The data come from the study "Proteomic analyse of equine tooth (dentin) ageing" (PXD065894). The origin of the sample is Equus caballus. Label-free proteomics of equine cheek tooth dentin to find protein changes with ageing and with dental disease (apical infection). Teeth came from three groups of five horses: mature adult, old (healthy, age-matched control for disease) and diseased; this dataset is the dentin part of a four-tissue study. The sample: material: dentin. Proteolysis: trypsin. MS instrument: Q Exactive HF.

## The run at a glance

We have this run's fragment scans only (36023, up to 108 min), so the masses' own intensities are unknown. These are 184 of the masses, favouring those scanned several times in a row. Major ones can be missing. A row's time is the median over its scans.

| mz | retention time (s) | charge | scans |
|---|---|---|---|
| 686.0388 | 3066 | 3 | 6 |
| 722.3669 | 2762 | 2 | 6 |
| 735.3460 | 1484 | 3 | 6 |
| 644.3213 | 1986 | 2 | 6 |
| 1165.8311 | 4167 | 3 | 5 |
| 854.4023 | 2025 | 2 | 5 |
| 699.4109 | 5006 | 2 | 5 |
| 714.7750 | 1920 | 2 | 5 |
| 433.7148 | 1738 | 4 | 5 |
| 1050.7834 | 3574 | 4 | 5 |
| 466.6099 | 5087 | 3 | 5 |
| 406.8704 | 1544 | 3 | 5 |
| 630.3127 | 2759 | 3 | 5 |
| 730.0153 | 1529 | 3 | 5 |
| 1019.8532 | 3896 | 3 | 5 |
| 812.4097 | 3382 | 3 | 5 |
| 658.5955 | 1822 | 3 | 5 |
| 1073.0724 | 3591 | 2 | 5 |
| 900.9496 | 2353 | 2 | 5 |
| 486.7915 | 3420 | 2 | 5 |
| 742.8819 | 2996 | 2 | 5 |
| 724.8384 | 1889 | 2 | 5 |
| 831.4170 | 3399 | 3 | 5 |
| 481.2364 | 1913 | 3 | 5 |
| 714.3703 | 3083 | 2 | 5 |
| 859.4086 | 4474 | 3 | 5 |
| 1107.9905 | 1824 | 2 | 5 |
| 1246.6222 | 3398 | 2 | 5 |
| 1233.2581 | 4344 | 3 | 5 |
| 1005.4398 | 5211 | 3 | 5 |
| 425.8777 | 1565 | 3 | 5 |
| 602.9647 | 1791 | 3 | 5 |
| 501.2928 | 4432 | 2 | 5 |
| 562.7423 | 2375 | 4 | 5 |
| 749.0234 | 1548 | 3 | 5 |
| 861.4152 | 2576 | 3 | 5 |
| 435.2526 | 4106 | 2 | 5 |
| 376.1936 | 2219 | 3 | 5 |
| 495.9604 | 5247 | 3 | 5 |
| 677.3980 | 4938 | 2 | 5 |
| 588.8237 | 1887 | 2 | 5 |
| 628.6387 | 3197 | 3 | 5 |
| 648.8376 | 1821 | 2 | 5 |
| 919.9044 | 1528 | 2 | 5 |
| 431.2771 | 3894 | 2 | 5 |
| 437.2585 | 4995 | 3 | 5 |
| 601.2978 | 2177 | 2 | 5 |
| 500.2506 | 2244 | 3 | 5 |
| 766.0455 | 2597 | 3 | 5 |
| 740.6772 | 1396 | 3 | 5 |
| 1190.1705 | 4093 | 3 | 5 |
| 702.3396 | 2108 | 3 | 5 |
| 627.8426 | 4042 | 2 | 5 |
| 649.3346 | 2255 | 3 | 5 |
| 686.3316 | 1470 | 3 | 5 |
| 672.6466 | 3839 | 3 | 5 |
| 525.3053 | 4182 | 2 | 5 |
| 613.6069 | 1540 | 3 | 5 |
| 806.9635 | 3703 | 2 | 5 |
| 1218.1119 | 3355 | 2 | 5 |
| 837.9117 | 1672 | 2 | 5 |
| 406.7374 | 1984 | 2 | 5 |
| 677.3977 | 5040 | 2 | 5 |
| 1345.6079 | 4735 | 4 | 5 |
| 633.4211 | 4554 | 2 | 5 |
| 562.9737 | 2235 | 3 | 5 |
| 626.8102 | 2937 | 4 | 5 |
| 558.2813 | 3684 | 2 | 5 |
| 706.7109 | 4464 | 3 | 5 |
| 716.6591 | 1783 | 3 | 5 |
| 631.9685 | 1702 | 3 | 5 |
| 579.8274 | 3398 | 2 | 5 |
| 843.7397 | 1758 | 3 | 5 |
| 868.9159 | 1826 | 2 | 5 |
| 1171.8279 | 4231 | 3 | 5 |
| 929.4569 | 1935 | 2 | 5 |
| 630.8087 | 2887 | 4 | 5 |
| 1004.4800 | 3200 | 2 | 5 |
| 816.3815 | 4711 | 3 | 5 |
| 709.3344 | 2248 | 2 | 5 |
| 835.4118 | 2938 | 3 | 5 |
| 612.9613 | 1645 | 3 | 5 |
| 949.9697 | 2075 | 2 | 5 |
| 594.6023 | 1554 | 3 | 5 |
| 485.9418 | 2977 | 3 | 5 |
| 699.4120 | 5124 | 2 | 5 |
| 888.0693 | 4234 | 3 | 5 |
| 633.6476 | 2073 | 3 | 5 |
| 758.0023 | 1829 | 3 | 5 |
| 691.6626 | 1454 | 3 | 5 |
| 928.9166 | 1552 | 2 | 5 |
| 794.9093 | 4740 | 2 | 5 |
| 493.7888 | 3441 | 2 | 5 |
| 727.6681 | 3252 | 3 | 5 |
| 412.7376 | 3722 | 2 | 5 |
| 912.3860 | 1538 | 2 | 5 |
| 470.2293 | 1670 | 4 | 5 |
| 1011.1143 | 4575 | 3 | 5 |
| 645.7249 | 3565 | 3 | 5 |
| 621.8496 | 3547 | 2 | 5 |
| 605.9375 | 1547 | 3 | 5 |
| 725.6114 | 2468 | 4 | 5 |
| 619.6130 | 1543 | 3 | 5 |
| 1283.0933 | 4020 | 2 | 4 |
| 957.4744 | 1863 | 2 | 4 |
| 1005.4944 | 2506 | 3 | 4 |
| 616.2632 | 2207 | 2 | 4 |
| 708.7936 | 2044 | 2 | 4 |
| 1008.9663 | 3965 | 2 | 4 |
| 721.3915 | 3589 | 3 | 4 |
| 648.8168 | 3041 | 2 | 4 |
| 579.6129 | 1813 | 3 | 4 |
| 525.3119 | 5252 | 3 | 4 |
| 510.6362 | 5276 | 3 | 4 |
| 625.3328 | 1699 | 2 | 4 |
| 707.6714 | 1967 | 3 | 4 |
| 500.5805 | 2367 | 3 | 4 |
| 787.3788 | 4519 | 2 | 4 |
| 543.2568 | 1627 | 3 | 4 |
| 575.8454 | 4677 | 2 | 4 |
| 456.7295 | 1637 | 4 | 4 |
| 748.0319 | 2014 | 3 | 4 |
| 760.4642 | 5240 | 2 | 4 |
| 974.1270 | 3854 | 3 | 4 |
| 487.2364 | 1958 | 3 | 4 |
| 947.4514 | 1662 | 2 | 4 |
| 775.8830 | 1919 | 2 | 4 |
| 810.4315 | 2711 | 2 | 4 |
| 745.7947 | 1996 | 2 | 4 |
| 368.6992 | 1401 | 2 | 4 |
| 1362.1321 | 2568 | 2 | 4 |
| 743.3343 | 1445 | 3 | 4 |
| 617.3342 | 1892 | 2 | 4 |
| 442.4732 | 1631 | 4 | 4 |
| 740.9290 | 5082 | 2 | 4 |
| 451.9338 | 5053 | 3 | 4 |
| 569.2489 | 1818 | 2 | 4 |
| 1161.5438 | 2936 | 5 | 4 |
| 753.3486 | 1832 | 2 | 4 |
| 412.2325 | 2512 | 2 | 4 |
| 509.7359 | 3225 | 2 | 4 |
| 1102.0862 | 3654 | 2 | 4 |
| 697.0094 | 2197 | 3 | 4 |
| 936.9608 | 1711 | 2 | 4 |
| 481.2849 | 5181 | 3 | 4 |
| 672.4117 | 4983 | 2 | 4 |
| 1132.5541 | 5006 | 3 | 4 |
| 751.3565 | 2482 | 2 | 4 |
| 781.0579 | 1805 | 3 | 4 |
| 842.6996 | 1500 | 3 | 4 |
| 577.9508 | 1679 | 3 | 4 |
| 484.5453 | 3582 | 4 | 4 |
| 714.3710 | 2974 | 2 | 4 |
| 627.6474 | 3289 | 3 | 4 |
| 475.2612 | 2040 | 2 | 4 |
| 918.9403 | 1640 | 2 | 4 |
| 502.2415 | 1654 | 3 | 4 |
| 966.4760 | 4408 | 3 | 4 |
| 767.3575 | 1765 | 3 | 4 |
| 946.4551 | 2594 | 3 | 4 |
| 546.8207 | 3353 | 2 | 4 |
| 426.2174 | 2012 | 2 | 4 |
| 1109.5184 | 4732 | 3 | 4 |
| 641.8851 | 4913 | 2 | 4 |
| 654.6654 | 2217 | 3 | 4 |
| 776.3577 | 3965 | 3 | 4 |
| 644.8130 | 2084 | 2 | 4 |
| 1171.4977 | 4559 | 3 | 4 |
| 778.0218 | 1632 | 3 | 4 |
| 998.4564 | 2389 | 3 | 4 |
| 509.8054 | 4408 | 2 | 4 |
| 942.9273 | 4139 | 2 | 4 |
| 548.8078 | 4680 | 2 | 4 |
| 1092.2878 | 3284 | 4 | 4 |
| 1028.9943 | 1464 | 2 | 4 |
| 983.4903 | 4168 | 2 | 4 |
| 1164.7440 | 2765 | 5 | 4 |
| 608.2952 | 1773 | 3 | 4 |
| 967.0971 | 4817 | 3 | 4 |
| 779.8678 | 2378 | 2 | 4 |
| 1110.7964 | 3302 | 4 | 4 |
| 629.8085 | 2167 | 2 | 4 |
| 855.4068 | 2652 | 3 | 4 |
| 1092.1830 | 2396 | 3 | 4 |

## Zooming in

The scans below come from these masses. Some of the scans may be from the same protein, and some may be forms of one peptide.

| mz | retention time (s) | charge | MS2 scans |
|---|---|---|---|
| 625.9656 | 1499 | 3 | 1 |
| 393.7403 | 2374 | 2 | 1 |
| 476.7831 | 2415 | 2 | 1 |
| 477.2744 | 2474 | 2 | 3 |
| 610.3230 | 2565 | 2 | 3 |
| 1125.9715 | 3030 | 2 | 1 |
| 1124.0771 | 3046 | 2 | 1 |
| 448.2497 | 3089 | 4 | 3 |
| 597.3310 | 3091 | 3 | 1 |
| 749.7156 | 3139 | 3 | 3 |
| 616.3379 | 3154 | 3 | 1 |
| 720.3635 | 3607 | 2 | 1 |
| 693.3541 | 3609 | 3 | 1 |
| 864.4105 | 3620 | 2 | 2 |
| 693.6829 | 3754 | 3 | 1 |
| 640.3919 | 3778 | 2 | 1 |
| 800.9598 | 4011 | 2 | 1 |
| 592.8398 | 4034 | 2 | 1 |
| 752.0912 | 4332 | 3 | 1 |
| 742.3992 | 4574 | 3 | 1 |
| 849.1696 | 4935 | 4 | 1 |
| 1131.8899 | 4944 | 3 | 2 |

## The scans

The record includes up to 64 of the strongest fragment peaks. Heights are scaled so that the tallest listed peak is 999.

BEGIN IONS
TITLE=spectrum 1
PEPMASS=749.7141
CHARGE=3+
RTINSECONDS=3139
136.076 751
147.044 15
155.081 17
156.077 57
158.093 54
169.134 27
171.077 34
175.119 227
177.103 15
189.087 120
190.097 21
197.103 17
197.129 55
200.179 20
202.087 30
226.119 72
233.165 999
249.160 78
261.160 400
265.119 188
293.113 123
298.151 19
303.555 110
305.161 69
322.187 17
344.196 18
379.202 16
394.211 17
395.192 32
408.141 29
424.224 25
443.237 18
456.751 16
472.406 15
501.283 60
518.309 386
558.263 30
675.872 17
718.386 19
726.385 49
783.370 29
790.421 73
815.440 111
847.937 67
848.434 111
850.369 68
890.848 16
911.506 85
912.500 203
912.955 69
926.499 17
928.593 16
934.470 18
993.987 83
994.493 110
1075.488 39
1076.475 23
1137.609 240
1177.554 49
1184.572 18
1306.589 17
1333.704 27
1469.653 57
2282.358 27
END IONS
First choice: FLYEDQTGRPQPPAQ[+0.9840]PVFR
Confidence: 0.98
Alternatives: none in contention
Source protein: Collagen alpha-2(XI) chain (COL11A2, A0A9L0SVZ6)
Peak identities:
175.12 y1
322.19 y2
518.31 y4
718.39 y6
815.44 y7
912.50 y8
456.75 y8²⁺
1137.61 y10
675.87 y12²⁺
726.39 y13²⁺
790.42 y14²⁺
847.94 y15²⁺
993.99 y17²⁺
261.16 b2
424.22 b3
158.09 y1-NH3
305.16 y2-NH3
501.28 y4-NH3
1333.70 y12-NH3
233.17 a2
169.13 int. PV-CO
197.13 int. PV
226.12 int. PQ
265.12 int. YE-CO
293.11 int. YE
344.20 int. PVF
394.21 int. QPPA
395.19 int. PPAQ[+0.9840]
408.14 int. YED
443.24 int. QTGR
136.08 immonium Y
848.43 y15²⁺ isotope
994.49 y17²⁺ isotope

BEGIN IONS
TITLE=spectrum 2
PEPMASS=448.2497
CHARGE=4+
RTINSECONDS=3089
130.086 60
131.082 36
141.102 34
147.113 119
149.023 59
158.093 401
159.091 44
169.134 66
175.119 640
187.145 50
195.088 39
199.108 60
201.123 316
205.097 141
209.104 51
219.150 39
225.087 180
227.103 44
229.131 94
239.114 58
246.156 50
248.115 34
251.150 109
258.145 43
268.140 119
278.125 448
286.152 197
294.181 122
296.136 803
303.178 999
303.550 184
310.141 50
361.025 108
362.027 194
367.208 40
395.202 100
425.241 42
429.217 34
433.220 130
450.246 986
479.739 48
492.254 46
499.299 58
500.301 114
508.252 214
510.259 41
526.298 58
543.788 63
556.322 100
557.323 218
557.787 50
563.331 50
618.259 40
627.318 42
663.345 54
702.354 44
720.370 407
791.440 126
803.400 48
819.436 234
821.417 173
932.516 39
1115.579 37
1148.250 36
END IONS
First choice: SAHPVLDTHGVIIFGAR
Confidence: 0.98
Alternatives: none in contention
Source protein: Collagen alpha-2(XI) chain (COL11A2, A0A9L0SVZ6)
Peak identities:
175.12 y1
246.16 y2
303.18 y3
450.25 y4
563.33 y5
296.14 b3
492.25 b5
720.37 b7
821.42 b8
479.74 b9²⁺
508.25 b10²⁺
557.79 b11²⁺
158.09 y1-NH3
229.13 y2-NH3
286.15 y3-NH3
433.22 y4-NH3
278.13 b3-H2O
702.35 b7-H2O
803.40 b8-H2O
131.08 a2
268.14 a3
195.09 int. HG
205.10 int. FG
209.10 int. AH
239.11 int. TH
395.20 int. THGV
425.24 int. PVLD
663.35 int. PVLDTH

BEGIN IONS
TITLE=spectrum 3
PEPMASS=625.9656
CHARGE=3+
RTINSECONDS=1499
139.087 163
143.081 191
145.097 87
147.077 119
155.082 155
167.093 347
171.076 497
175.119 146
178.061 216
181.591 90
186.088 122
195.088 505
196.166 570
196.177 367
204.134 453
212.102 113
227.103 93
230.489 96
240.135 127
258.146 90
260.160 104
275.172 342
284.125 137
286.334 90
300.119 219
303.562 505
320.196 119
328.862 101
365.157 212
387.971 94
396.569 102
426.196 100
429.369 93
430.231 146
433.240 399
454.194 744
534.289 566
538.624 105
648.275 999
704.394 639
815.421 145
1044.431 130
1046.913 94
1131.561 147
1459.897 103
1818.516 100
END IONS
First choice: GHP[+15.9949]GP[+15.9949]P[+15.9949]GPP[+15.9949]GEQGLTGTAGK
Confidence: 0.70
Alternatives: none of these, 0.30
Source protein: Collagen alpha-2(XI) chain (COL11A2, A0A9L0SVZ6), if the peptide is right
Peak identities:
204.13 y2
275.17 y3
433.24 y5
534.29 y6
704.39 y8
1131.56 y12
195.09 b2
365.16 b4
648.28 b7
1044.43 b11
258.15 y3-NH3
815.42 y9-NH3
167.09 a2
143.08 int. P[+15.9949]G-CO
155.08 int. GP
171.08 int. P[+15.9949]G
186.09 int. QG
227.10 int. P[+15.9949]P[+15.9949]
284.13 int. P[+15.9949]GP[+15.9949]
300.12 int. P[+15.9949]GE
454.19 int. P[+15.9949]GP[+15.9949]P[+15.9949]G

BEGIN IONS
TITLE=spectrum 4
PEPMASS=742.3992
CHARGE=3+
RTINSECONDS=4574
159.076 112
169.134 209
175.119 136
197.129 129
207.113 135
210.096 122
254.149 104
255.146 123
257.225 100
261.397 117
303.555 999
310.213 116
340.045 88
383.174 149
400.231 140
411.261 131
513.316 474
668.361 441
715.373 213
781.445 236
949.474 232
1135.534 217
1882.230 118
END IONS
First choice: TPVLEQLPVLDASFSDLGAPR
Confidence: 0.90
Alternatives: none in contention
Source protein: Collagen alpha-2(XI) chain (COL11A2, A0A9L0SVZ6)
Peak identities:
175.12 y1
400.23 y4
513.32 y5
715.37 y7
949.47 y9
1135.53 y11
411.26 b4
668.36 b6
781.45 b7
255.15 y2-NH3
159.08 int. AS
169.13 int. PV-CO
197.13 int. PV
310.21 int. PVL

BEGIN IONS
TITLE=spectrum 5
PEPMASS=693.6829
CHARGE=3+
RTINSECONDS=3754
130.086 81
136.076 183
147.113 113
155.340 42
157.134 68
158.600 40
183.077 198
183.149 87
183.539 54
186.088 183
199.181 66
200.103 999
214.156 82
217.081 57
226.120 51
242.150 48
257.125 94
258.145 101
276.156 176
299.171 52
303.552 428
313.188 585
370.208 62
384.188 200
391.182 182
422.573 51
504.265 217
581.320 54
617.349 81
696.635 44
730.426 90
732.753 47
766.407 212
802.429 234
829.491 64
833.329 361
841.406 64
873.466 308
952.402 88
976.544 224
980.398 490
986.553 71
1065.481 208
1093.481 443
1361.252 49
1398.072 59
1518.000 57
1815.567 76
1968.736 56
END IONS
First choice: SEN[+0.9840]RSEEFLIAGQLLDEK
Confidence: 0.95
Alternatives: none in contention
Source protein: Metalloproteinase inhibitor 1 (TIMP1, O02722)
Peak identities:
147.11 y1
276.16 y2
391.18 y3
504.27 y4
617.35 y5
802.43 y7
873.47 y8
986.55 y9
217.08 b2
833.33 b7
980.40 b8
1093.48 b9
130.09 y1-NH3
258.15 y2-H2O
952.40 a8
1065.48 a9
242.15 int. IAG
257.13 int. AGQ
299.17 int. GQL
370.21 int. IAGQ

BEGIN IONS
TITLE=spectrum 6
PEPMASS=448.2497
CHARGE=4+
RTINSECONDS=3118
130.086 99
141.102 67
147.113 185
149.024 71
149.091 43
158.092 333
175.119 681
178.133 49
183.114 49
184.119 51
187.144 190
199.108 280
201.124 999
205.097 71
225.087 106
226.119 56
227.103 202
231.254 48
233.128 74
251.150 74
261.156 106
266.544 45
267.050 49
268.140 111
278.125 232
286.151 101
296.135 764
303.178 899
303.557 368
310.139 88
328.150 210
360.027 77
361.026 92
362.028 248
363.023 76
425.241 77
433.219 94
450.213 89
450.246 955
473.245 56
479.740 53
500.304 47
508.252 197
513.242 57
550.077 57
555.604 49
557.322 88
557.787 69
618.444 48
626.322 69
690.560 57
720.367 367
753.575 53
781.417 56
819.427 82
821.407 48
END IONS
The same precursor as scan 2 and at about the same time. Recurring here: scan 2's b3, b7, b9²⁺, b10²⁺, b11²⁺, y1, y3 and y4.
First choice: SAHPVLDTHGVIIFGAR
Confidence: 0.99
Alternatives: none in contention
Source protein: Collagen alpha-2(XI) chain (COL11A2, A0A9L0SVZ6)
Peak identities:
175.12 y1
303.18 y3
450.25 y4
296.14 b3
720.37 b7
479.74 b9²⁺
508.25 b10²⁺
557.79 b11²⁺
158.09 y1-NH3
286.15 y3-NH3
433.22 y4-NH3
278.13 b3-H2O
268.14 a3
205.10 int. FG
425.24 int. PVLD

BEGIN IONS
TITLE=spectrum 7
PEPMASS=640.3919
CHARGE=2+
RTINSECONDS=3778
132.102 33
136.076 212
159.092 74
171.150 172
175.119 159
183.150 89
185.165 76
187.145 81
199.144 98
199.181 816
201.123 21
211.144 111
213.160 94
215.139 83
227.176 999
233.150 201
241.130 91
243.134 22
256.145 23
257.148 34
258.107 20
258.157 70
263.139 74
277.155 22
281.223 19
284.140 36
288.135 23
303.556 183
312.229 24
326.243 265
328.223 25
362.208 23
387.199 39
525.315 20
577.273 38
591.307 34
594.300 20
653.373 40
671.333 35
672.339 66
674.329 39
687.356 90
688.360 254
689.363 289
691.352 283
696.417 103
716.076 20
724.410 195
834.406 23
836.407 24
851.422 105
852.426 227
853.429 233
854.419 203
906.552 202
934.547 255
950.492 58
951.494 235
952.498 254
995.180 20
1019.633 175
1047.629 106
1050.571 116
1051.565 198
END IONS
First choice: TRPGLQAPLLTL
Confidence: 0.90
Alternatives: none in contention
Source protein: Collagen alpha-2(XI) chain (COL11A2, A0A9L0SVZ6)
Peak identities:
132.10 y1
233.15 y2
258.16 b2
525.32 b5
653.37 b6
724.41 b7
934.55 b9
1047.63 b10
215.14 y2-H2O
328.22 y3-H2O
241.13 b2-NH3
696.42 a7
906.55 a9
1019.63 a10

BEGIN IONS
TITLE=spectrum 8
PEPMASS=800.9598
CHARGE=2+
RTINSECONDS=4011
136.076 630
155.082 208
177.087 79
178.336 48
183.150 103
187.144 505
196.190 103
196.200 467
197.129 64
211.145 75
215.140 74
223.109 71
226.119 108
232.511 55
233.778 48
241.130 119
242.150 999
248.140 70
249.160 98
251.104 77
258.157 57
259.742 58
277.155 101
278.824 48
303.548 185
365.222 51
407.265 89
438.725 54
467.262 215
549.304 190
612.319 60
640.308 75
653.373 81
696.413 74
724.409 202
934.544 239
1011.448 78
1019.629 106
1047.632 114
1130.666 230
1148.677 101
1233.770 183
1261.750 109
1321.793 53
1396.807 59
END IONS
Relative to scan 7, the neutral mass is about 321.14 Da heavier. Shared peaks include scan 7's b2, b6, b7, b9 and b10.
First choice: TRPGLQAPLLTLYSA
Confidence: 0.99
Alternatives: none in contention
Source protein: Collagen alpha-2(XI) chain (COL11A2, A0A9L0SVZ6)
Peak identities:
177.09 y2
258.16 b2
653.37 b6
724.41 b7
934.54 b9
1047.63 b10
1148.68 b11
1261.75 b12
241.13 b2-NH3
1130.67 b11-H2O
696.41 a7
1019.63 a10
1233.77 a12
467.26 int. PGLQA
136.08 immonium Y

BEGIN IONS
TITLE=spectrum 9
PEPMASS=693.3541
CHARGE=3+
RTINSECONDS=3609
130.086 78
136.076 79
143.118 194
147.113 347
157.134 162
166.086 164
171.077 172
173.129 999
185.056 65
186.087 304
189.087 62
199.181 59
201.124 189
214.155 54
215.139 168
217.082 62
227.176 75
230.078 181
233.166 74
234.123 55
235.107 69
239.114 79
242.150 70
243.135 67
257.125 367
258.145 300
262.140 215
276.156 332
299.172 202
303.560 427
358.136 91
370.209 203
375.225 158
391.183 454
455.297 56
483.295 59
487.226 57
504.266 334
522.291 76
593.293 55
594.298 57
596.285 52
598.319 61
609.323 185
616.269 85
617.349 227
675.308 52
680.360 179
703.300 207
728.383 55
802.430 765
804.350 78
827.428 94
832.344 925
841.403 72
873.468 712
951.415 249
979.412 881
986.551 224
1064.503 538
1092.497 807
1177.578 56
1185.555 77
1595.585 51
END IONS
Against scan 5, this peptide measures about 0.99 Da lighter. The peaks in common include scan 5's y1, y2, y3, y4, y5, y7, y8 and y9. Shifted by that mass: scan 5's b7 to 832.34, b8 to 979.41, b9 to 1092.50.
First choice: SENRSEEFLIAGQLLDEK
Confidence: 0.99
Alternatives: none in contention
Source protein: Metalloproteinase inhibitor 1 (TIMP1, O02722)
Peak identities:
147.11 y1
276.16 y2
391.18 y3
504.27 y4
617.35 y5
802.43 y7
873.47 y8
986.55 y9
217.08 b2
487.23 b4
703.30 b6
832.34 b7
979.41 b8
1092.50 b9
130.09 y1-NH3
258.15 y2-H2O
728.38 y6-NH3
189.09 a2
675.31 a6
804.35 a7
951.42 a8
1064.50 a9
186.09 int. GQ
199.18 int. LI-CO
214.16 int. QL-CO
227.18 int. LI
242.15 int. QL
257.13 int. AGQ
299.17 int. GQL
370.21 int. IAGQ

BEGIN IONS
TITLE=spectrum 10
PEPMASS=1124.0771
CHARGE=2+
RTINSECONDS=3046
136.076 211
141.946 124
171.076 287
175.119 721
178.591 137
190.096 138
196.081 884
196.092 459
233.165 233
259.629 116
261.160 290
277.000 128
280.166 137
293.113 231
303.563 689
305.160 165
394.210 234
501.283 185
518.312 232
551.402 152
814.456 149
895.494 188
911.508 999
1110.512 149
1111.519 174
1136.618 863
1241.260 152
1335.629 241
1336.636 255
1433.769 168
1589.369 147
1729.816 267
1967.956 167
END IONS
First choice: FLYEDQTGRPQPPAQPVFR via the M+1 peak
Confidence: 0.90
Alternatives: none in contention
Source protein: Collagen alpha-2(XI) chain (COL11A2, A0A9L0SVZ6)
Peak identities:
175.12 y1
518.31 y4
814.46 y7
911.51 y8
1136.62 y10
261.16 b2
1110.51 b9
1335.63 b11
305.16 y2-NH3
501.28 y4-NH3
1433.77 y13-NH3
1967.96 y17-H2O
233.17 a2
293.11 int. YE
394.21 int. QPPA
136.08 immonium Y
1111.52 b9 isotope
1336.64 b11 isotope

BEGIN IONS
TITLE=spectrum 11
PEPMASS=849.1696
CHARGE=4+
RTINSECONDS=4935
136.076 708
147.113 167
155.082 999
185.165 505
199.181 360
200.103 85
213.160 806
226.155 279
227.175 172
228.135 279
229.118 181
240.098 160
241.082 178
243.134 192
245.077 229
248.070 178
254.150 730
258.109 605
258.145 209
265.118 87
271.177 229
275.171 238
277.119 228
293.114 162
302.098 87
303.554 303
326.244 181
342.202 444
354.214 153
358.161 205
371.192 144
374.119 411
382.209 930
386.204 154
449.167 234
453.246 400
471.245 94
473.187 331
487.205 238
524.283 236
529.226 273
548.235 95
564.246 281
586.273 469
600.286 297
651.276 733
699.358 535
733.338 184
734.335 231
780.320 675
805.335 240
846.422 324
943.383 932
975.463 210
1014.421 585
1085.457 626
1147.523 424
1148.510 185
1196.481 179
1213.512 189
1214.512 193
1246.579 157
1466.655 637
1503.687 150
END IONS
First choice: ILDEEVFEGDVQELVIVPGVQAAYESC[+57.0215]EQK
Confidence: 0.99
Alternatives: none in contention
Source protein: Collagen alpha-2(XI) chain (COL11A2, A0A9L0SVZ6)
Peak identities:
147.11 y1
275.17 y2
564.25 y4
651.28 y5
780.32 y6
943.38 y7
1014.42 y8
1085.46 y9
1213.51 y10
1466.66 y13
227.18 b2
342.20 b3
471.25 b4
600.29 b5
699.36 b6
846.42 b7
975.46 b8
1147.52 b10
1246.58 b11
1503.69 b13
258.15 y2-NH3
386.20 y3-H2O
1196.48 y10-NH3
199.18 a2
155.08 int. PG
185.17 int. LV-CO
200.10 int. QA
213.16 int. LV
228.14 int. VQ
229.12 int. LD
240.10 int. QE-H2O
243.13 int. EL
245.08 int. DE
248.07 int. SC[+57.0215]
254.15 int. VPG
258.11 int. QE
265.12 int. YE-CO
277.12 int. FE
293.11 int. YE
302.10 int. EGD
326.24 int. LVI
358.16 int. LDE
371.19 int. QEL
374.12 int. DEE
382.21 int. PGVQ
449.17 int. FEGD
453.25 int. PGVQA
473.19 int. DEEV
487.21 int. LDEE
524.28 int. PGVQAA
136.08 immonium Y
1214.51 y10 isotope

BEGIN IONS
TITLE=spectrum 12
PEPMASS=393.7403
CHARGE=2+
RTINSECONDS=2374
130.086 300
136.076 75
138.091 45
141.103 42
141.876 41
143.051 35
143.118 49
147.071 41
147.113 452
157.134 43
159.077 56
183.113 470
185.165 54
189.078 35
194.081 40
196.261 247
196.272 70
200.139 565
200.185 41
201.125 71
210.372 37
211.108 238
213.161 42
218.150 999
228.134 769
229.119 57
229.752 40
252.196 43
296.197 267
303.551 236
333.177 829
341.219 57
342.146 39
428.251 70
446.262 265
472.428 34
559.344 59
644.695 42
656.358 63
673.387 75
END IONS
First choice: IGGLLDAK
Confidence: 0.99
Alternatives: none in contention
Source protein: Haptoglobin (LOC100067869, F6XWM5)
Peak identities:
147.11 y1
218.15 y2
333.18 y3
446.26 y4
559.34 y5
673.39 y7
228.13 b3
341.22 b4
130.09 y1-NH3
201.13 y2-NH3
428.25 y4-H2O
656.36 y7-NH3
143.12 a2
200.14 a3
229.12 int. LD

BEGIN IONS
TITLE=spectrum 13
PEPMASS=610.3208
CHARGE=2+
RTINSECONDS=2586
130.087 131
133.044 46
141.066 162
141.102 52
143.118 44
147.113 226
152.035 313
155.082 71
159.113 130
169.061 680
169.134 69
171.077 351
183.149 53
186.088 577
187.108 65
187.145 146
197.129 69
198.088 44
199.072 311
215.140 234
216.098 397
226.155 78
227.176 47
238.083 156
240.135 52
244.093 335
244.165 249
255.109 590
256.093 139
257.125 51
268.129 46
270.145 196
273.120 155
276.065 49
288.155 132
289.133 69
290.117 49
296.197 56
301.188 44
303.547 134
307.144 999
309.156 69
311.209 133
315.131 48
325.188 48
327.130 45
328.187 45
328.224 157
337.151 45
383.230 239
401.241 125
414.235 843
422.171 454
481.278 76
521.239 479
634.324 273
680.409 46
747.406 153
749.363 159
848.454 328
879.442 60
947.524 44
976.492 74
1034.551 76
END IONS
First choice: GQSVTLIVDC[+57.0215]K
Confidence: 0.99
Alternatives: none in contention
Source protein: Collagen alpha-2(XI) chain (COL11A2, A0A9L0SVZ6)
Peak identities:
147.11 y1
307.14 y2
422.17 y3
521.24 y4
634.32 y5
747.41 y6
848.45 y7
947.52 y8
1034.55 y9
186.09 b2
273.12 b3
130.09 y1-NH3
289.13 y2-H2O
290.12 y2-NH3
169.06 b2-NH3
255.11 b3-H2O
256.09 b3-NH3
159.11 int. SV-CO
187.11 int. SV
187.15 int. TL-CO
197.13 int. TL-H2O
198.09 int. QS-H2O
215.14 int. TL
216.10 int. QS
227.18 int. LI
270.15 int. SVT-H2O
276.07 int. DC[+57.0215]
288.16 int. SVT
328.19 int. IVD
328.22 int. TLI
401.24 int. SVTL
133.04 immonium C(cam)

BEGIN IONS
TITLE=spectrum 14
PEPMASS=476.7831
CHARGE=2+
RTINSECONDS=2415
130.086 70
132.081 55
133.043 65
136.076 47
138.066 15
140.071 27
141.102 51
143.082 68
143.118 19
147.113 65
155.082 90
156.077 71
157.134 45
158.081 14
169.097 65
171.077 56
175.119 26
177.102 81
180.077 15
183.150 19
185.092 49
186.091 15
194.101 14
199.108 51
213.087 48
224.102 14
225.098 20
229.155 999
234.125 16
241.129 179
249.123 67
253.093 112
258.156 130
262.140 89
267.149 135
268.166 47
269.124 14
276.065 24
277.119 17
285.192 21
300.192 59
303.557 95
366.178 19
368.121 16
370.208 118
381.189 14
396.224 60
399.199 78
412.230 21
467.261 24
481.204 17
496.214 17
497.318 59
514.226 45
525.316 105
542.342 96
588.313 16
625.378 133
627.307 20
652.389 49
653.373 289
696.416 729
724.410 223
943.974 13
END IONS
Compared with scan 7, this peptide measures about 327.22 Da lighter. Recurring here: scan 7's b2, b5, b6 and b7.
First choice: TRPGLQAPL
Confidence: 0.98
Alternatives: none in contention
Source protein: Collagen alpha-2(XI) chain (COL11A2, A0A9L0SVZ6)
Peak identities:
229.16 y2
300.19 y3
258.16 b2
412.23 b4
525.32 b5
653.37 b6
724.41 b7
241.13 b2-NH3
497.32 a5
625.38 a6
696.42 a7
268.17 int. PGL
370.21 int. GLQA
396.22 int. PGLQ
467.26 int. PGLQA

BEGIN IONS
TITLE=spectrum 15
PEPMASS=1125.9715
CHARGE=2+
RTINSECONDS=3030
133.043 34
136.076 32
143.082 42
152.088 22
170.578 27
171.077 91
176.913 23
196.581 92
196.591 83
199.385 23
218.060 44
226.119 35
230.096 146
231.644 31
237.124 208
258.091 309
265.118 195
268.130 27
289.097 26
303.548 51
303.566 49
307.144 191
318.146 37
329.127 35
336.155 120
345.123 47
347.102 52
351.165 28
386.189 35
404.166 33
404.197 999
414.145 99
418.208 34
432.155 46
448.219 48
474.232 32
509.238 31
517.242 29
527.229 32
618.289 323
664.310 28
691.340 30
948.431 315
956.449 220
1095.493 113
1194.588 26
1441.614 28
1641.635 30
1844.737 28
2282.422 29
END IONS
First choice: TYAAGC[+57.0215]GEC[+57.0215]SVFPC[+57.0215]SSIPC[+57.0215]K
Confidence: 0.99
Alternatives: none in contention
Source protein: Metalloproteinase inhibitor 1 (TIMP1, O02722)
Peak identities:
307.14 y2
404.20 y3
691.34 y6
948.43 y8
1095.49 y9
1441.61 y12
1844.74 y16
265.12 b2
336.16 b3
386.19 y3-H2O
318.15 b3-H2O
237.12 a2
143.08 int. AA
218.06 int. GC[+57.0215]
230.10 int. PC[+57.0215]-CO
258.09 int. PC[+57.0215]
289.10 int. AGC[+57.0215]
345.12 int. PC[+57.0215]S
347.10 int. C[+57.0215]GE
432.16 int. PC[+57.0215]SS
133.04 immonium C(cam)
136.08 immonium Y

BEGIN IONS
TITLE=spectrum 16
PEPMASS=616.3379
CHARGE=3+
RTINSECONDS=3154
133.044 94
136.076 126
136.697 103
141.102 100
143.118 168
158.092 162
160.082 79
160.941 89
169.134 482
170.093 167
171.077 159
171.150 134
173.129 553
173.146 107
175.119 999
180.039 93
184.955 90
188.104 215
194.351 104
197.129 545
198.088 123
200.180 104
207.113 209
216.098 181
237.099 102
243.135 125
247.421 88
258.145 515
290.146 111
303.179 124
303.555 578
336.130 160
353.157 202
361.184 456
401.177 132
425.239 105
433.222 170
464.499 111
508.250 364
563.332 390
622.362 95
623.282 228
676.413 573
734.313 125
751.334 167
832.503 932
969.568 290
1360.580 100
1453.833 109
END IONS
Against scan 2, this peptide measures about 57.02 Da heavier. Shared peaks include that scan's y1, y3 and y5. Moved by the same mass, divided by the ion's charge: that scan's b3 to 353.16, b9²⁺ to 508.25.
First choice: [+57.0215]-SAHPVLDTHGVIIFGAR
Confidence: 0.70
Alternatives: none of these, 0.30
Source protein: Collagen alpha-2(XI) chain (COL11A2, A0A9L0SVZ6), if the peptide is right
Peak identities:
175.12 y1
303.18 y3
563.33 y5
676.41 y6
832.50 y8
969.57 y9
216.10 b2
353.16 b3
508.25 b9²⁺
158.09 y1-NH3
433.22 y4-NH3
198.09 b2-H2O
188.10 a2
169.13 int. PV-CO
197.13 int. PV
425.24 int. PVLD

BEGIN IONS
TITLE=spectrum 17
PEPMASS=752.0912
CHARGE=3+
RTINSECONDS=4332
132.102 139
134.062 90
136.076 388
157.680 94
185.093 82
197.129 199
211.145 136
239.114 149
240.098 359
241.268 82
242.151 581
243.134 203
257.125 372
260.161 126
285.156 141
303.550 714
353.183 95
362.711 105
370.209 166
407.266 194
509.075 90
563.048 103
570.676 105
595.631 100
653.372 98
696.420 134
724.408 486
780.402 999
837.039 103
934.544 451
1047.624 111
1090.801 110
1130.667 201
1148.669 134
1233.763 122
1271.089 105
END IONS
Compared with scan 8, the neutral mass is about 653.35 Da heavier. Recurring here: that scan's b6, b7, b9, b10 and b11.
First choice: TRPGLQAPLLTLYSAQGVQQL
Confidence: 0.90
Alternatives: none in contention
Source protein: Collagen alpha-2(XI) chain (COL11A2, A0A9L0SVZ6)
Peak identities:
132.10 y1
260.16 y2
653.37 b6
724.41 b7
362.71 b7²⁺
934.54 b9
1047.62 b10
1148.67 b11
242.15 y2-H2O
243.13 y2-NH3
370.21 y3-H2O
1130.67 b11-H2O
257.13 int. AQG
285.16 int. QGV
136.08 immonium Y

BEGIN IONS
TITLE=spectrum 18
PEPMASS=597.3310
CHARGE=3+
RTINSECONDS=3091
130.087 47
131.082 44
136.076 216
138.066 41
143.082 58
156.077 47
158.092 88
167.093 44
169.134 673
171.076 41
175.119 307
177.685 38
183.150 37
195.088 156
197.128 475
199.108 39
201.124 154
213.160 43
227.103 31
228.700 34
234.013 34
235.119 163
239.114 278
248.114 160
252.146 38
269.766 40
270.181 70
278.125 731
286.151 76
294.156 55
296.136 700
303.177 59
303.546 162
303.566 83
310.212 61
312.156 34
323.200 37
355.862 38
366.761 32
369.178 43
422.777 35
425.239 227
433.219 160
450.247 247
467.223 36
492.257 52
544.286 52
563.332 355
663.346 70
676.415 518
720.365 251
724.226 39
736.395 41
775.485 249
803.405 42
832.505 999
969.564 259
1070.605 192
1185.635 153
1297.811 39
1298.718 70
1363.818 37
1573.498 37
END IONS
The same neutral mass as scan 2, at another charge and at about the same time. Recurring here: scan 2's b3, b5, b7, y1, y3, y4 and y5.
First choice: SAHPVLDTHGVIIFGAR
Confidence: 0.99
Alternatives: none in contention
Source protein: Collagen alpha-2(XI) chain (COL11A2, A0A9L0SVZ6)
Peak identities:
175.12 y1
303.18 y3
450.25 y4
563.33 y5
676.42 y6
775.49 y7
832.51 y8
969.56 y9
1070.61 y10
1185.64 y11
1298.72 y12
296.14 b3
492.26 b5
720.37 b7
158.09 y1-NH3
286.15 y3-NH3
433.22 y4-NH3
278.13 b3-H2O
803.41 b8-H2O
131.08 a2
167.09 int. HG-CO
169.13 int. PV-CO
195.09 int. HG
197.13 int. PV
213.16 int. VL
235.12 int. HP
239.11 int. TH
270.18 int. GVI
294.16 int. HGV
310.21 int. PVL
425.24 int. PVLD
467.22 int. LDTH
663.35 int. PVLDTH

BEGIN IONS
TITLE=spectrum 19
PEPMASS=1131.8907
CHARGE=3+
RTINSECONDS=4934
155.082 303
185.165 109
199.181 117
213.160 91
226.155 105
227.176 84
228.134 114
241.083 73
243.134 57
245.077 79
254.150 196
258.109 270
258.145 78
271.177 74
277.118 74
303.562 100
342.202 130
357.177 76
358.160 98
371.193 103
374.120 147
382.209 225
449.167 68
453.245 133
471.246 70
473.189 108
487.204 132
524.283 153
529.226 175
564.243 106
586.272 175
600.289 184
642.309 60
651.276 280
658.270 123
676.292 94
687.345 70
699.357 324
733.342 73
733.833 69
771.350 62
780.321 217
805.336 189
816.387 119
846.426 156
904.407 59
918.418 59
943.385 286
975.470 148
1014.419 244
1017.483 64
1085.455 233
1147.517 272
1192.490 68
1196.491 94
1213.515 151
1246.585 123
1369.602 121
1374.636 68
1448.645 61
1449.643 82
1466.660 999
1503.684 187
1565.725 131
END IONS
The same neutral mass as scan 11, at another charge and at about the same time. Shared peaks include that scan's y4, y5, y6, y7, y8, y9, y10 and y13.
First choice: ILDEEVFEGDVQELVIVPGVQAAYESC[+57.0215]EQK
Confidence: 0.99
Alternatives: none in contention
Source protein: Collagen alpha-2(XI) chain (COL11A2, A0A9L0SVZ6)
Peak identities:
564.24 y4
651.28 y5
780.32 y6
943.39 y7
1014.42 y8
1085.46 y9
1213.52 y10
1369.60 y12
1466.66 y13
733.83 y13²⁺
1565.73 y14
227.18 b2
342.20 b3
471.25 b4
600.29 b5
699.36 b6
846.43 b7
975.47 b8
1147.52 b10
1246.59 b11
1374.64 b12
1503.68 b13
258.15 y2-NH3
1196.49 y10-NH3
1448.65 y13-H2O
1449.64 y13-NH3
199.18 a2
155.08 int. PG
185.17 int. LV-CO
213.16 int. LV
228.13 int. VQ
243.13 int. EL
245.08 int. DE
254.15 int. VPG
258.11 int. QE
277.12 int. FE
357.18 int. VQE
358.16 int. LDE
371.19 int. QEL
374.12 int. DEE
382.21 int. PGVQ
449.17 int. FEGD
453.25 int. PGVQA
473.19 int. DEEV
487.20 int. LDEE
524.28 int. PGVQAA

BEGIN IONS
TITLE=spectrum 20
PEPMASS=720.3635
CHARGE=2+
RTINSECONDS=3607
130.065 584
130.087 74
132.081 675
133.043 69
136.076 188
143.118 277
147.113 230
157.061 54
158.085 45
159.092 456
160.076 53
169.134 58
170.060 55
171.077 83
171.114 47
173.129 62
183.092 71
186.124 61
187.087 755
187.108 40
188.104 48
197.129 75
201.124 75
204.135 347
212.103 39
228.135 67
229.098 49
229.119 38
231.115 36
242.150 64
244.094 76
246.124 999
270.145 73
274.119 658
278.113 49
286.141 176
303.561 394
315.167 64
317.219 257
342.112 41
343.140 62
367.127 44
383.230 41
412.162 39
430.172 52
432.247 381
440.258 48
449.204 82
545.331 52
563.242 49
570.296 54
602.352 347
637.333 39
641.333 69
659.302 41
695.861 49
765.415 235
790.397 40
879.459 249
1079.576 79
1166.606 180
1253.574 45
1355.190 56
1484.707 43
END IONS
First choice: SWSSLNYGIDLGK
Confidence: 0.99
Alternatives: none in contention
Source protein: Collagen triple helix repeat containing 1 (CTHRC1, A0A9L0RUN0)
Peak identities:
147.11 y1
204.14 y2
317.22 y3
432.25 y4
545.33 y5
602.35 y6
765.42 y7
879.46 y8
1079.58 y10
1166.61 y11
274.12 b2
130.09 y1-NH3
186.12 y2-H2O
187.11 y2-NH3
343.14 b3-H2O
430.17 b4-H2O
246.12 a2
143.12 int. GI-CO
171.11 int. GI
173.13 int. SL-CO
201.12 int. SL
228.14 int. LN
229.12 int. ID
278.11 int. NY
286.14 int. GID
315.17 int. SLN
449.20 int. YGID
136.08 immonium Y
159.09 immonium W

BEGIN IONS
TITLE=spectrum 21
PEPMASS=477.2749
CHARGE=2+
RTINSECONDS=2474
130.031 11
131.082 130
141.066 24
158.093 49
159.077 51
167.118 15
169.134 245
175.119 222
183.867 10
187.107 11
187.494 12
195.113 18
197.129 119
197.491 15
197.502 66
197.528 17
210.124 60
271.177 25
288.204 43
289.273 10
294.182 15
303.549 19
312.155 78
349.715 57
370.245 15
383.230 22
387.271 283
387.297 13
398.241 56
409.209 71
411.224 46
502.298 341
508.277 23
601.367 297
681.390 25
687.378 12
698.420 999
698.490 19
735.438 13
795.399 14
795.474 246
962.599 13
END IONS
First choice: GTPPVDVLR
Confidence: 0.99
Alternatives: none in contention
Source protein: Collagen alpha-2(XI) chain (COL11A2, A0A9L0SVZ6)
Peak identities:
175.12 y1
288.20 y2
387.27 y3
502.30 y4
601.37 y5
698.42 y6
349.72 y6²⁺
795.47 y7
398.24 y7²⁺
159.08 b2
158.09 y1-NH3
271.18 y2-NH3
370.25 y3-NH3
681.39 y6-NH3
141.07 b2-H2O
131.08 a2
167.12 int. PP-CO
169.13 int. PV-CO
195.11 int. PP
197.13 int. PV
294.18 int. PPV
312.16 int. PVD
409.21 int. PPVD
411.22 int. PVDV
508.28 int. PPVDV

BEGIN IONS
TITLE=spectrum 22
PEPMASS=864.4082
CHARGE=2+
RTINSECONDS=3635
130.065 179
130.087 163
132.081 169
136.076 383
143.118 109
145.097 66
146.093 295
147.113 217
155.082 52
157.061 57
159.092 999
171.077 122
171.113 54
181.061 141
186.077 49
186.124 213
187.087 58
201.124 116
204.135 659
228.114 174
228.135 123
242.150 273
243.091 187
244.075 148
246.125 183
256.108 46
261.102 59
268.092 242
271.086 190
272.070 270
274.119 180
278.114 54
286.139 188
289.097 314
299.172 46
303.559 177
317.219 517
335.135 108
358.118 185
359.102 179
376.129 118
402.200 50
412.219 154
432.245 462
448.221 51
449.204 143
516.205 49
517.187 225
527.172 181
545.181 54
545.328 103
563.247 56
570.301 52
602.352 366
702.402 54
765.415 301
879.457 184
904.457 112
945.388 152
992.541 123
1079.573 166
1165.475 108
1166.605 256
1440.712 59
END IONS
Compared with scan 20, the neutral mass is about 288.09 Da heavier. Recurring here: scan 20's y3, y4, y5, y6, y7, y8, y10 and y11.
First choice: QC[+57.0215]SWSSLNYGIDLGK
Confidence: 0.99
Alternatives: none in contention
Source protein: Collagen triple helix repeat containing 1 (CTHRC1, A0A9L0RUN0)
Peak identities:
147.11 y1
204.14 y2
317.22 y3
432.25 y4
545.33 y5
602.35 y6
765.42 y7
879.46 y8
992.54 y9
1079.57 y10
1166.61 y11
289.10 b2
376.13 b3
130.09 y1-NH3
186.12 y2-H2O
271.09 b2-H2O
272.07 b2-NH3
358.12 b3-H2O
359.10 b3-NH3
545.18 b4-NH3
945.39 b8-H2O
1165.48 b10-H2O
261.10 a2
143.12 int. GI-CO
171.11 int. GI
201.12 int. SL
228.14 int. LN
246.13 int. SW-CO
256.11 int. SW-H2O
274.12 int. SW
278.11 int. NY
286.14 int. GID
335.14 int. NYG
402.20 int. SSLN
448.22 int. LNYG
449.20 int. YGID
136.08 immonium Y
159.09 immonium W

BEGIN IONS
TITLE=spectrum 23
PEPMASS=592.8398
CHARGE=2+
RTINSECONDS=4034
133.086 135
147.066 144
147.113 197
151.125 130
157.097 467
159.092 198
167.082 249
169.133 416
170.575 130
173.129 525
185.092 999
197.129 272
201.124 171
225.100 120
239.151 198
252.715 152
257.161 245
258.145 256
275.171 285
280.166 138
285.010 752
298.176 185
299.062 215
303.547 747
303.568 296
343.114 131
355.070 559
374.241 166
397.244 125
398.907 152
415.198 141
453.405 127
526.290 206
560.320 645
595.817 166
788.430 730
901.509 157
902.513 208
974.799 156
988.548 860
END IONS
First choice: VPSILDWVQK
Confidence: 0.99
Alternatives: none in contention
Source protein: Haptoglobin (LOC100067869, F6XWM5)
Peak identities:
147.11 y1
275.17 y2
374.24 y3
560.32 y4
788.43 y6
901.51 y7
988.55 y8
197.13 b2
397.24 b4
257.16 y2-H2O
258.15 y2-NH3
169.13 a2
280.17 int. PSI-H2O
298.18 int. PSI
415.20 int. LDW
526.29 int. PSILD
159.09 immonium W

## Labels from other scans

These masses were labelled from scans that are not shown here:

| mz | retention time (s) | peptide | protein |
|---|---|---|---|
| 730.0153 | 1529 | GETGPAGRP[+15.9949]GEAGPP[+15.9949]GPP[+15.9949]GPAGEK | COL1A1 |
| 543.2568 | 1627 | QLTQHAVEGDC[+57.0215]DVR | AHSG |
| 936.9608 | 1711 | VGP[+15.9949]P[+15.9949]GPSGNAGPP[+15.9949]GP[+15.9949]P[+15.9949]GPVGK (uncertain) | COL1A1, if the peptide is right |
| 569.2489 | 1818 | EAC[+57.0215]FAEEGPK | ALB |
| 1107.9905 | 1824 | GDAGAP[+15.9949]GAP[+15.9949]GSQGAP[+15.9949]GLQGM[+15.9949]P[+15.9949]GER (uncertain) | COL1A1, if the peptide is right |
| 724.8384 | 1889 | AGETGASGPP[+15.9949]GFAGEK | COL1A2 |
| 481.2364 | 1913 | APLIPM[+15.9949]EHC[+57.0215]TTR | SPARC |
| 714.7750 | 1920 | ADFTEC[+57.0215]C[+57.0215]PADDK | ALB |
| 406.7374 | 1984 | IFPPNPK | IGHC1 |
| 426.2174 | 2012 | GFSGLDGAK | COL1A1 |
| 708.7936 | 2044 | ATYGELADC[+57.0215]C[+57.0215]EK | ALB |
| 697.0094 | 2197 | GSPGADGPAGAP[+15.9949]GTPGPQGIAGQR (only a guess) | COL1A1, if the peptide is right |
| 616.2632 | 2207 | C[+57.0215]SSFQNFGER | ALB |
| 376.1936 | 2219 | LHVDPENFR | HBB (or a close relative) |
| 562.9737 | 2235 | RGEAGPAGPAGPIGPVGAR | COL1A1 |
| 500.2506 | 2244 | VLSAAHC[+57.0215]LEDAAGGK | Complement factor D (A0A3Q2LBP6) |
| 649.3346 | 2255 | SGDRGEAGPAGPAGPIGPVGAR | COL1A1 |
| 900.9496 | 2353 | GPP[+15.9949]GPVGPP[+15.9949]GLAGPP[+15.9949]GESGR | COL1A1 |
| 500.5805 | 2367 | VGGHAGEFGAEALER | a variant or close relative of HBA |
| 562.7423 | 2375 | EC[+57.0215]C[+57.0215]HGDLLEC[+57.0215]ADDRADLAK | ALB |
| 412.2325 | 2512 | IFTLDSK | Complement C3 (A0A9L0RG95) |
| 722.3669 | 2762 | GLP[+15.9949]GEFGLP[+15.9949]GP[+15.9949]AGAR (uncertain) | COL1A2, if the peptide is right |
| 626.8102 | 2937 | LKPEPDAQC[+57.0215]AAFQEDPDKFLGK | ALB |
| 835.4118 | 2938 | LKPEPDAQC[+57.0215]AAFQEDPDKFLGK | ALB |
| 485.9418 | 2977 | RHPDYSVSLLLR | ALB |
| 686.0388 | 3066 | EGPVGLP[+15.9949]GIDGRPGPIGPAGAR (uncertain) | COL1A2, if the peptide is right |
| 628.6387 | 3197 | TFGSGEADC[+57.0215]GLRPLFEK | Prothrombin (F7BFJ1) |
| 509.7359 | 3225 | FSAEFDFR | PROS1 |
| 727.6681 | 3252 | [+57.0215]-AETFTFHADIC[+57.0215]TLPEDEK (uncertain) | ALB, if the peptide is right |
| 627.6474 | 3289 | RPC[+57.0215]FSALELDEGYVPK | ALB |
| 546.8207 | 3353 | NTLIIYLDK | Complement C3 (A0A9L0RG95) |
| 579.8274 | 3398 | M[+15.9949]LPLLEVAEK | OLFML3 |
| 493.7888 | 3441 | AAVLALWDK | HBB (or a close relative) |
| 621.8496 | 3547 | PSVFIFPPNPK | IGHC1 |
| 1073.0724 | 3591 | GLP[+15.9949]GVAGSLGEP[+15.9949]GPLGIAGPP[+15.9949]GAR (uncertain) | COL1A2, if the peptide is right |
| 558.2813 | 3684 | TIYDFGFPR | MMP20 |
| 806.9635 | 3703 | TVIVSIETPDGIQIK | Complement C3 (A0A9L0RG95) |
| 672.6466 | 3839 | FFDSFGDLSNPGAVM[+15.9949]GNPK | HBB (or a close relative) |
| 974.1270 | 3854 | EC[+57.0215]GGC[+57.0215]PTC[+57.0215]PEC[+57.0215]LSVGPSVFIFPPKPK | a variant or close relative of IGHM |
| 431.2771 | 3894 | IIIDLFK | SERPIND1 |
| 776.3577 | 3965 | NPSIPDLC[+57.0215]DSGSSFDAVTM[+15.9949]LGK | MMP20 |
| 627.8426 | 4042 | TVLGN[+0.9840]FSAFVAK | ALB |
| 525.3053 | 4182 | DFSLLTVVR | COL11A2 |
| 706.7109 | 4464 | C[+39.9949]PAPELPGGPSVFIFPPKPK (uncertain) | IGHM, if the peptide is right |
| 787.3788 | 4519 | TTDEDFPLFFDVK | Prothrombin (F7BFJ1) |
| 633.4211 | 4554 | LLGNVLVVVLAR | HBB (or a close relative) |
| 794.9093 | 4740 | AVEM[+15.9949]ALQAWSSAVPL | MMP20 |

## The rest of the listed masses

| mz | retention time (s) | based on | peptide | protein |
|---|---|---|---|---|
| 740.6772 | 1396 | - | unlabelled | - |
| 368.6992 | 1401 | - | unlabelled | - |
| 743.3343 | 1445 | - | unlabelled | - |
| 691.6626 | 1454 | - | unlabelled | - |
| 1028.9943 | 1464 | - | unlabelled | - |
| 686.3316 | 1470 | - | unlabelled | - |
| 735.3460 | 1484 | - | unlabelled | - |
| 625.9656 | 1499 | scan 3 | GHP[+15.9949]GP[+15.9949]P[+15.9949]GPP[+15.9949]GEQGLTGTAGK (uncertain) | COL11A2, if the peptide is right |
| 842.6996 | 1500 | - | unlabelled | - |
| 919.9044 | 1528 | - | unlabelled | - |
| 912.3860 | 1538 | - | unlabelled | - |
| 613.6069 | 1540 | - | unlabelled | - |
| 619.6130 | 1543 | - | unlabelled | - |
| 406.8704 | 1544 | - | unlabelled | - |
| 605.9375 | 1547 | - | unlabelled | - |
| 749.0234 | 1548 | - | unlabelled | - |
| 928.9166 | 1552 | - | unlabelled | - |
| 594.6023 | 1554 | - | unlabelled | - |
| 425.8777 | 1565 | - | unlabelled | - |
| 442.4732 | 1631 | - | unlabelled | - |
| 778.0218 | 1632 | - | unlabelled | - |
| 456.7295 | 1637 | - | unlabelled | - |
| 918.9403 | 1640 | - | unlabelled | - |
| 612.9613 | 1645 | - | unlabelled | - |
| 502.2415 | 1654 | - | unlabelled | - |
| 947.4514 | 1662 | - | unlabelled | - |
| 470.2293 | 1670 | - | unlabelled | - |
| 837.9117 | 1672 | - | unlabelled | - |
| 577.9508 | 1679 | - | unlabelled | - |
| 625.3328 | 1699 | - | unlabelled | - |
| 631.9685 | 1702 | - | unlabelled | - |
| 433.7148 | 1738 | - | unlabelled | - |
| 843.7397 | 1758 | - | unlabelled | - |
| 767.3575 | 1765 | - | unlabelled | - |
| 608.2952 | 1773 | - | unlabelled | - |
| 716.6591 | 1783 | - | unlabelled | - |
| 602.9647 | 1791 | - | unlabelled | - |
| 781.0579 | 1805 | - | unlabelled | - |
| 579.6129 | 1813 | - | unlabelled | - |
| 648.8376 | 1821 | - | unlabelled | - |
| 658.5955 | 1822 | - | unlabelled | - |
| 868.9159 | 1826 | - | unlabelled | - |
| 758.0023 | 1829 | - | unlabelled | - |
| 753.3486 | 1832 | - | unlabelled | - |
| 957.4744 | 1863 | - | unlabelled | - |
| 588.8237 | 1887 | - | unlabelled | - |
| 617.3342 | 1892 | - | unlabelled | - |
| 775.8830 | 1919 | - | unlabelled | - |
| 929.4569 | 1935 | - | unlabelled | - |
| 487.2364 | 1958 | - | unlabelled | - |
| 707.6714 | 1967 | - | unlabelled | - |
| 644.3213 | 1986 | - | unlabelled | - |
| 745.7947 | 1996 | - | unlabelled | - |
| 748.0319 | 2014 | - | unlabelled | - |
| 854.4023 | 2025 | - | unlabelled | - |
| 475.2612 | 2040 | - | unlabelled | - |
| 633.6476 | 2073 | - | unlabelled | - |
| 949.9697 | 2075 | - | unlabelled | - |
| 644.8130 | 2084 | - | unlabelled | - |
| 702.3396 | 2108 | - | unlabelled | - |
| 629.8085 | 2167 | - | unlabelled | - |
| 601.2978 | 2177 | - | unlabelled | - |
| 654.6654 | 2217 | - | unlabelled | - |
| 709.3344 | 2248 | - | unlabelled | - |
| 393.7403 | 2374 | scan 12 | IGGLLDAK | Haptoglobin (F6XWM5) |
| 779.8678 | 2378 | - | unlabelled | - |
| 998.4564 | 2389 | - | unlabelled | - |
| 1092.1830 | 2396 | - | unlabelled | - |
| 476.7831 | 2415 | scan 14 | TRPGLQAPL | COL11A2 |
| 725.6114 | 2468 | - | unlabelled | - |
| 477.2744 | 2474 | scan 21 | GTPPVDVLR | COL11A2 |
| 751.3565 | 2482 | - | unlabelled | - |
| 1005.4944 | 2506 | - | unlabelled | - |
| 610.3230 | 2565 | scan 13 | GQSVTLIVDC[+57.0215]K | COL11A2 |
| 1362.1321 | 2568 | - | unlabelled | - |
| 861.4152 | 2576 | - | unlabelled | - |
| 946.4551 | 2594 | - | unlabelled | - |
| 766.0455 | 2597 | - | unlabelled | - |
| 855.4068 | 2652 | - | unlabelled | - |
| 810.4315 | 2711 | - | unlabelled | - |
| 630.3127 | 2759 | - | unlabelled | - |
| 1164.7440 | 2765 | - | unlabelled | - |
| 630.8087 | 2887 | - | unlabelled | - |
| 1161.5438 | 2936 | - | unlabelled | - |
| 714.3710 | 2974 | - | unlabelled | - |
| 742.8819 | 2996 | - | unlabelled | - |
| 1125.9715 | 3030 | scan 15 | TYAAGC[+57.0215]GEC[+57.0215]SVFPC[+57.0215]SSIPC[+57.0215]K | TIMP1 |
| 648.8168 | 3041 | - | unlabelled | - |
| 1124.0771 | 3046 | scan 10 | FLYEDQTGRPQPPAQPVFR via the M+1 peak | COL11A2 |
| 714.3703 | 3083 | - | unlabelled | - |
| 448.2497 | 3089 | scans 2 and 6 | SAHPVLDTHGVIIFGAR | COL11A2 |
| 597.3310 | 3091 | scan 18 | SAHPVLDTHGVIIFGAR | COL11A2 |
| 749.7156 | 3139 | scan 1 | FLYEDQTGRPQPPAQ[+0.9840]PVFR | COL11A2 |
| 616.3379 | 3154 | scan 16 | [+57.0215]-SAHPVLDTHGVIIFGAR (uncertain) | COL11A2, if the peptide is right |
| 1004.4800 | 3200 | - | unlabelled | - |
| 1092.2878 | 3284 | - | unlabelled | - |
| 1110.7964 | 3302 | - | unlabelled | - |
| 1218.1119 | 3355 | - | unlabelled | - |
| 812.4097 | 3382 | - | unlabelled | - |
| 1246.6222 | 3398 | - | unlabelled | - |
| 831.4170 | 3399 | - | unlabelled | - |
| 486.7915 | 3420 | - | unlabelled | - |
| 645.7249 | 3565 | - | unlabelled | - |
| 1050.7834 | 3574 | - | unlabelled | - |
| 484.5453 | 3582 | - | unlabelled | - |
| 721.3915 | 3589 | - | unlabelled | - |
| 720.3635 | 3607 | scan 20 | SWSSLNYGIDLGK | CTHRC1 |
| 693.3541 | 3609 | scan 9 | SENRSEEFLIAGQLLDEK | TIMP1 |
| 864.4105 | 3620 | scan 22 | QC[+57.0215]SWSSLNYGIDLGK | CTHRC1 |
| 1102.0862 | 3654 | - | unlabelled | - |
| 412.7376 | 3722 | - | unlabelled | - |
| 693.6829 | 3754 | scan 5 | SEN[+0.9840]RSEEFLIAGQLLDEK | TIMP1 |
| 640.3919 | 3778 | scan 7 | TRPGLQAPLLTL | COL11A2 |
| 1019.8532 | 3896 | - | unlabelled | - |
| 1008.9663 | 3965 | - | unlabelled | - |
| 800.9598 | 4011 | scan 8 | TRPGLQAPLLTLYSA | COL11A2 |
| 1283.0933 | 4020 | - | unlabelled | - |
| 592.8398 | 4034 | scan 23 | VPSILDWVQK | Haptoglobin (F6XWM5) |
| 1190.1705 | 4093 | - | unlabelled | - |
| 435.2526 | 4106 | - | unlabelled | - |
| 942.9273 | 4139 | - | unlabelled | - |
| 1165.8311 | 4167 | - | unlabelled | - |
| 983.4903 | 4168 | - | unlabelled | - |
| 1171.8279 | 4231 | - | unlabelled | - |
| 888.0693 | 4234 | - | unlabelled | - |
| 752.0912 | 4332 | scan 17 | TRPGLQAPLLTLYSAQGVQQL | COL11A2 |
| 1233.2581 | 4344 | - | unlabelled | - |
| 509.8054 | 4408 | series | probably an ethoxylated polymer, in a series with steps of C2H4O | - |
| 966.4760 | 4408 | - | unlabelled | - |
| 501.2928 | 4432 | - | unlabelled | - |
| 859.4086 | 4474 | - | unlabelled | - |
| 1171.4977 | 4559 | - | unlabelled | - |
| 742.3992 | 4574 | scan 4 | TPVLEQLPVLDASFSDLGAPR | COL11A2 |
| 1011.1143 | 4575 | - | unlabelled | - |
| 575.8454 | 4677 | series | probably an ethoxylated polymer, in a series with steps of C2H4O | - |
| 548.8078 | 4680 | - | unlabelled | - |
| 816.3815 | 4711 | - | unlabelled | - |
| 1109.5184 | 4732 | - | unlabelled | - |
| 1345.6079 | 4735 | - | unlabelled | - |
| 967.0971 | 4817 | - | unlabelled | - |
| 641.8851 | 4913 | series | probably an ethoxylated polymer, in a series with steps of C2H4O | - |
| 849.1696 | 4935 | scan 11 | ILDEEVFEGDVQELVIVPGVQAAYESC[+57.0215]EQK | COL11A2 |
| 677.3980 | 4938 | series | probably an ethoxylated polymer, in a series with steps of C2H4O | - |
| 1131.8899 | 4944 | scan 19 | ILDEEVFEGDVQELVIVPGVQAAYESC[+57.0215]EQK | COL11A2 |
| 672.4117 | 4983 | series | probably an ethoxylated polymer, in a series with steps of C2H4O | - |
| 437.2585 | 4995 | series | probably an ethoxylated polymer, in a series with steps of C2H4O | - |
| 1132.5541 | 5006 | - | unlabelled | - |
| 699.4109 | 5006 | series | probably an ethoxylated polymer, in a series with steps of C2H4O | - |
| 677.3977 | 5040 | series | probably an ethoxylated polymer, in a series with steps of C2H4O | - |
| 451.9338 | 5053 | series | probably an ethoxylated polymer, in a series with steps of C2H4O | - |
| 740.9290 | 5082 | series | probably an ethoxylated polymer, in a series with steps of C2H4O | - |
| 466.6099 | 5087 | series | probably an ethoxylated polymer, in a series with steps of C2H4O | - |
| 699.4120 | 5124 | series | probably an ethoxylated polymer, in a series with steps of C2H4O | - |
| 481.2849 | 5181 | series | probably an ethoxylated polymer, in a series with steps of C2H4O | - |
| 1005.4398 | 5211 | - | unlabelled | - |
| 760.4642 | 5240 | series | probably an ethoxylated polymer, in a series with steps of C2H4O | - |
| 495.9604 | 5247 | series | probably an ethoxylated polymer, in a series with steps of C2H4O | - |
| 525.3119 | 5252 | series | probably an ethoxylated polymer, in a series with steps of C2H4O | - |
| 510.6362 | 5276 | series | probably an ethoxylated polymer, in a series with steps of C2H4O | - |

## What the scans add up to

- Scans 1, 2, 4, 6, 7, 8, 10, 11, 13, 14, 17, 18, 19 and 21: 10 peptides of Collagen alpha-2(XI) chain (COL11A2, A0A9L0SVZ6). These scans cover residues 28-36, 92-112, 122-140, 158-168, 178-224 and 1760-1780 of its 1794 residues. Scans 3 and 16 may belong here too.
- Scans 5, 9 and 15: 2 peptides of Metalloproteinase inhibitor 1 (TIMP1, O02722). These scans cover residues 99-116 and 142-161 of its 207 residues.
- Scans 12 and 23: 2 peptides of Haptoglobin (LOC100067869, F6XWM5). These scans cover residues 123-130 and 352-361 of its 366 residues.
- Scans 20 and 22: 2 peptides of Collagen triple helix repeat containing 1 (CTHRC1, A0A9L0RUN0). These scans cover residues 109-123 of its 244 residues.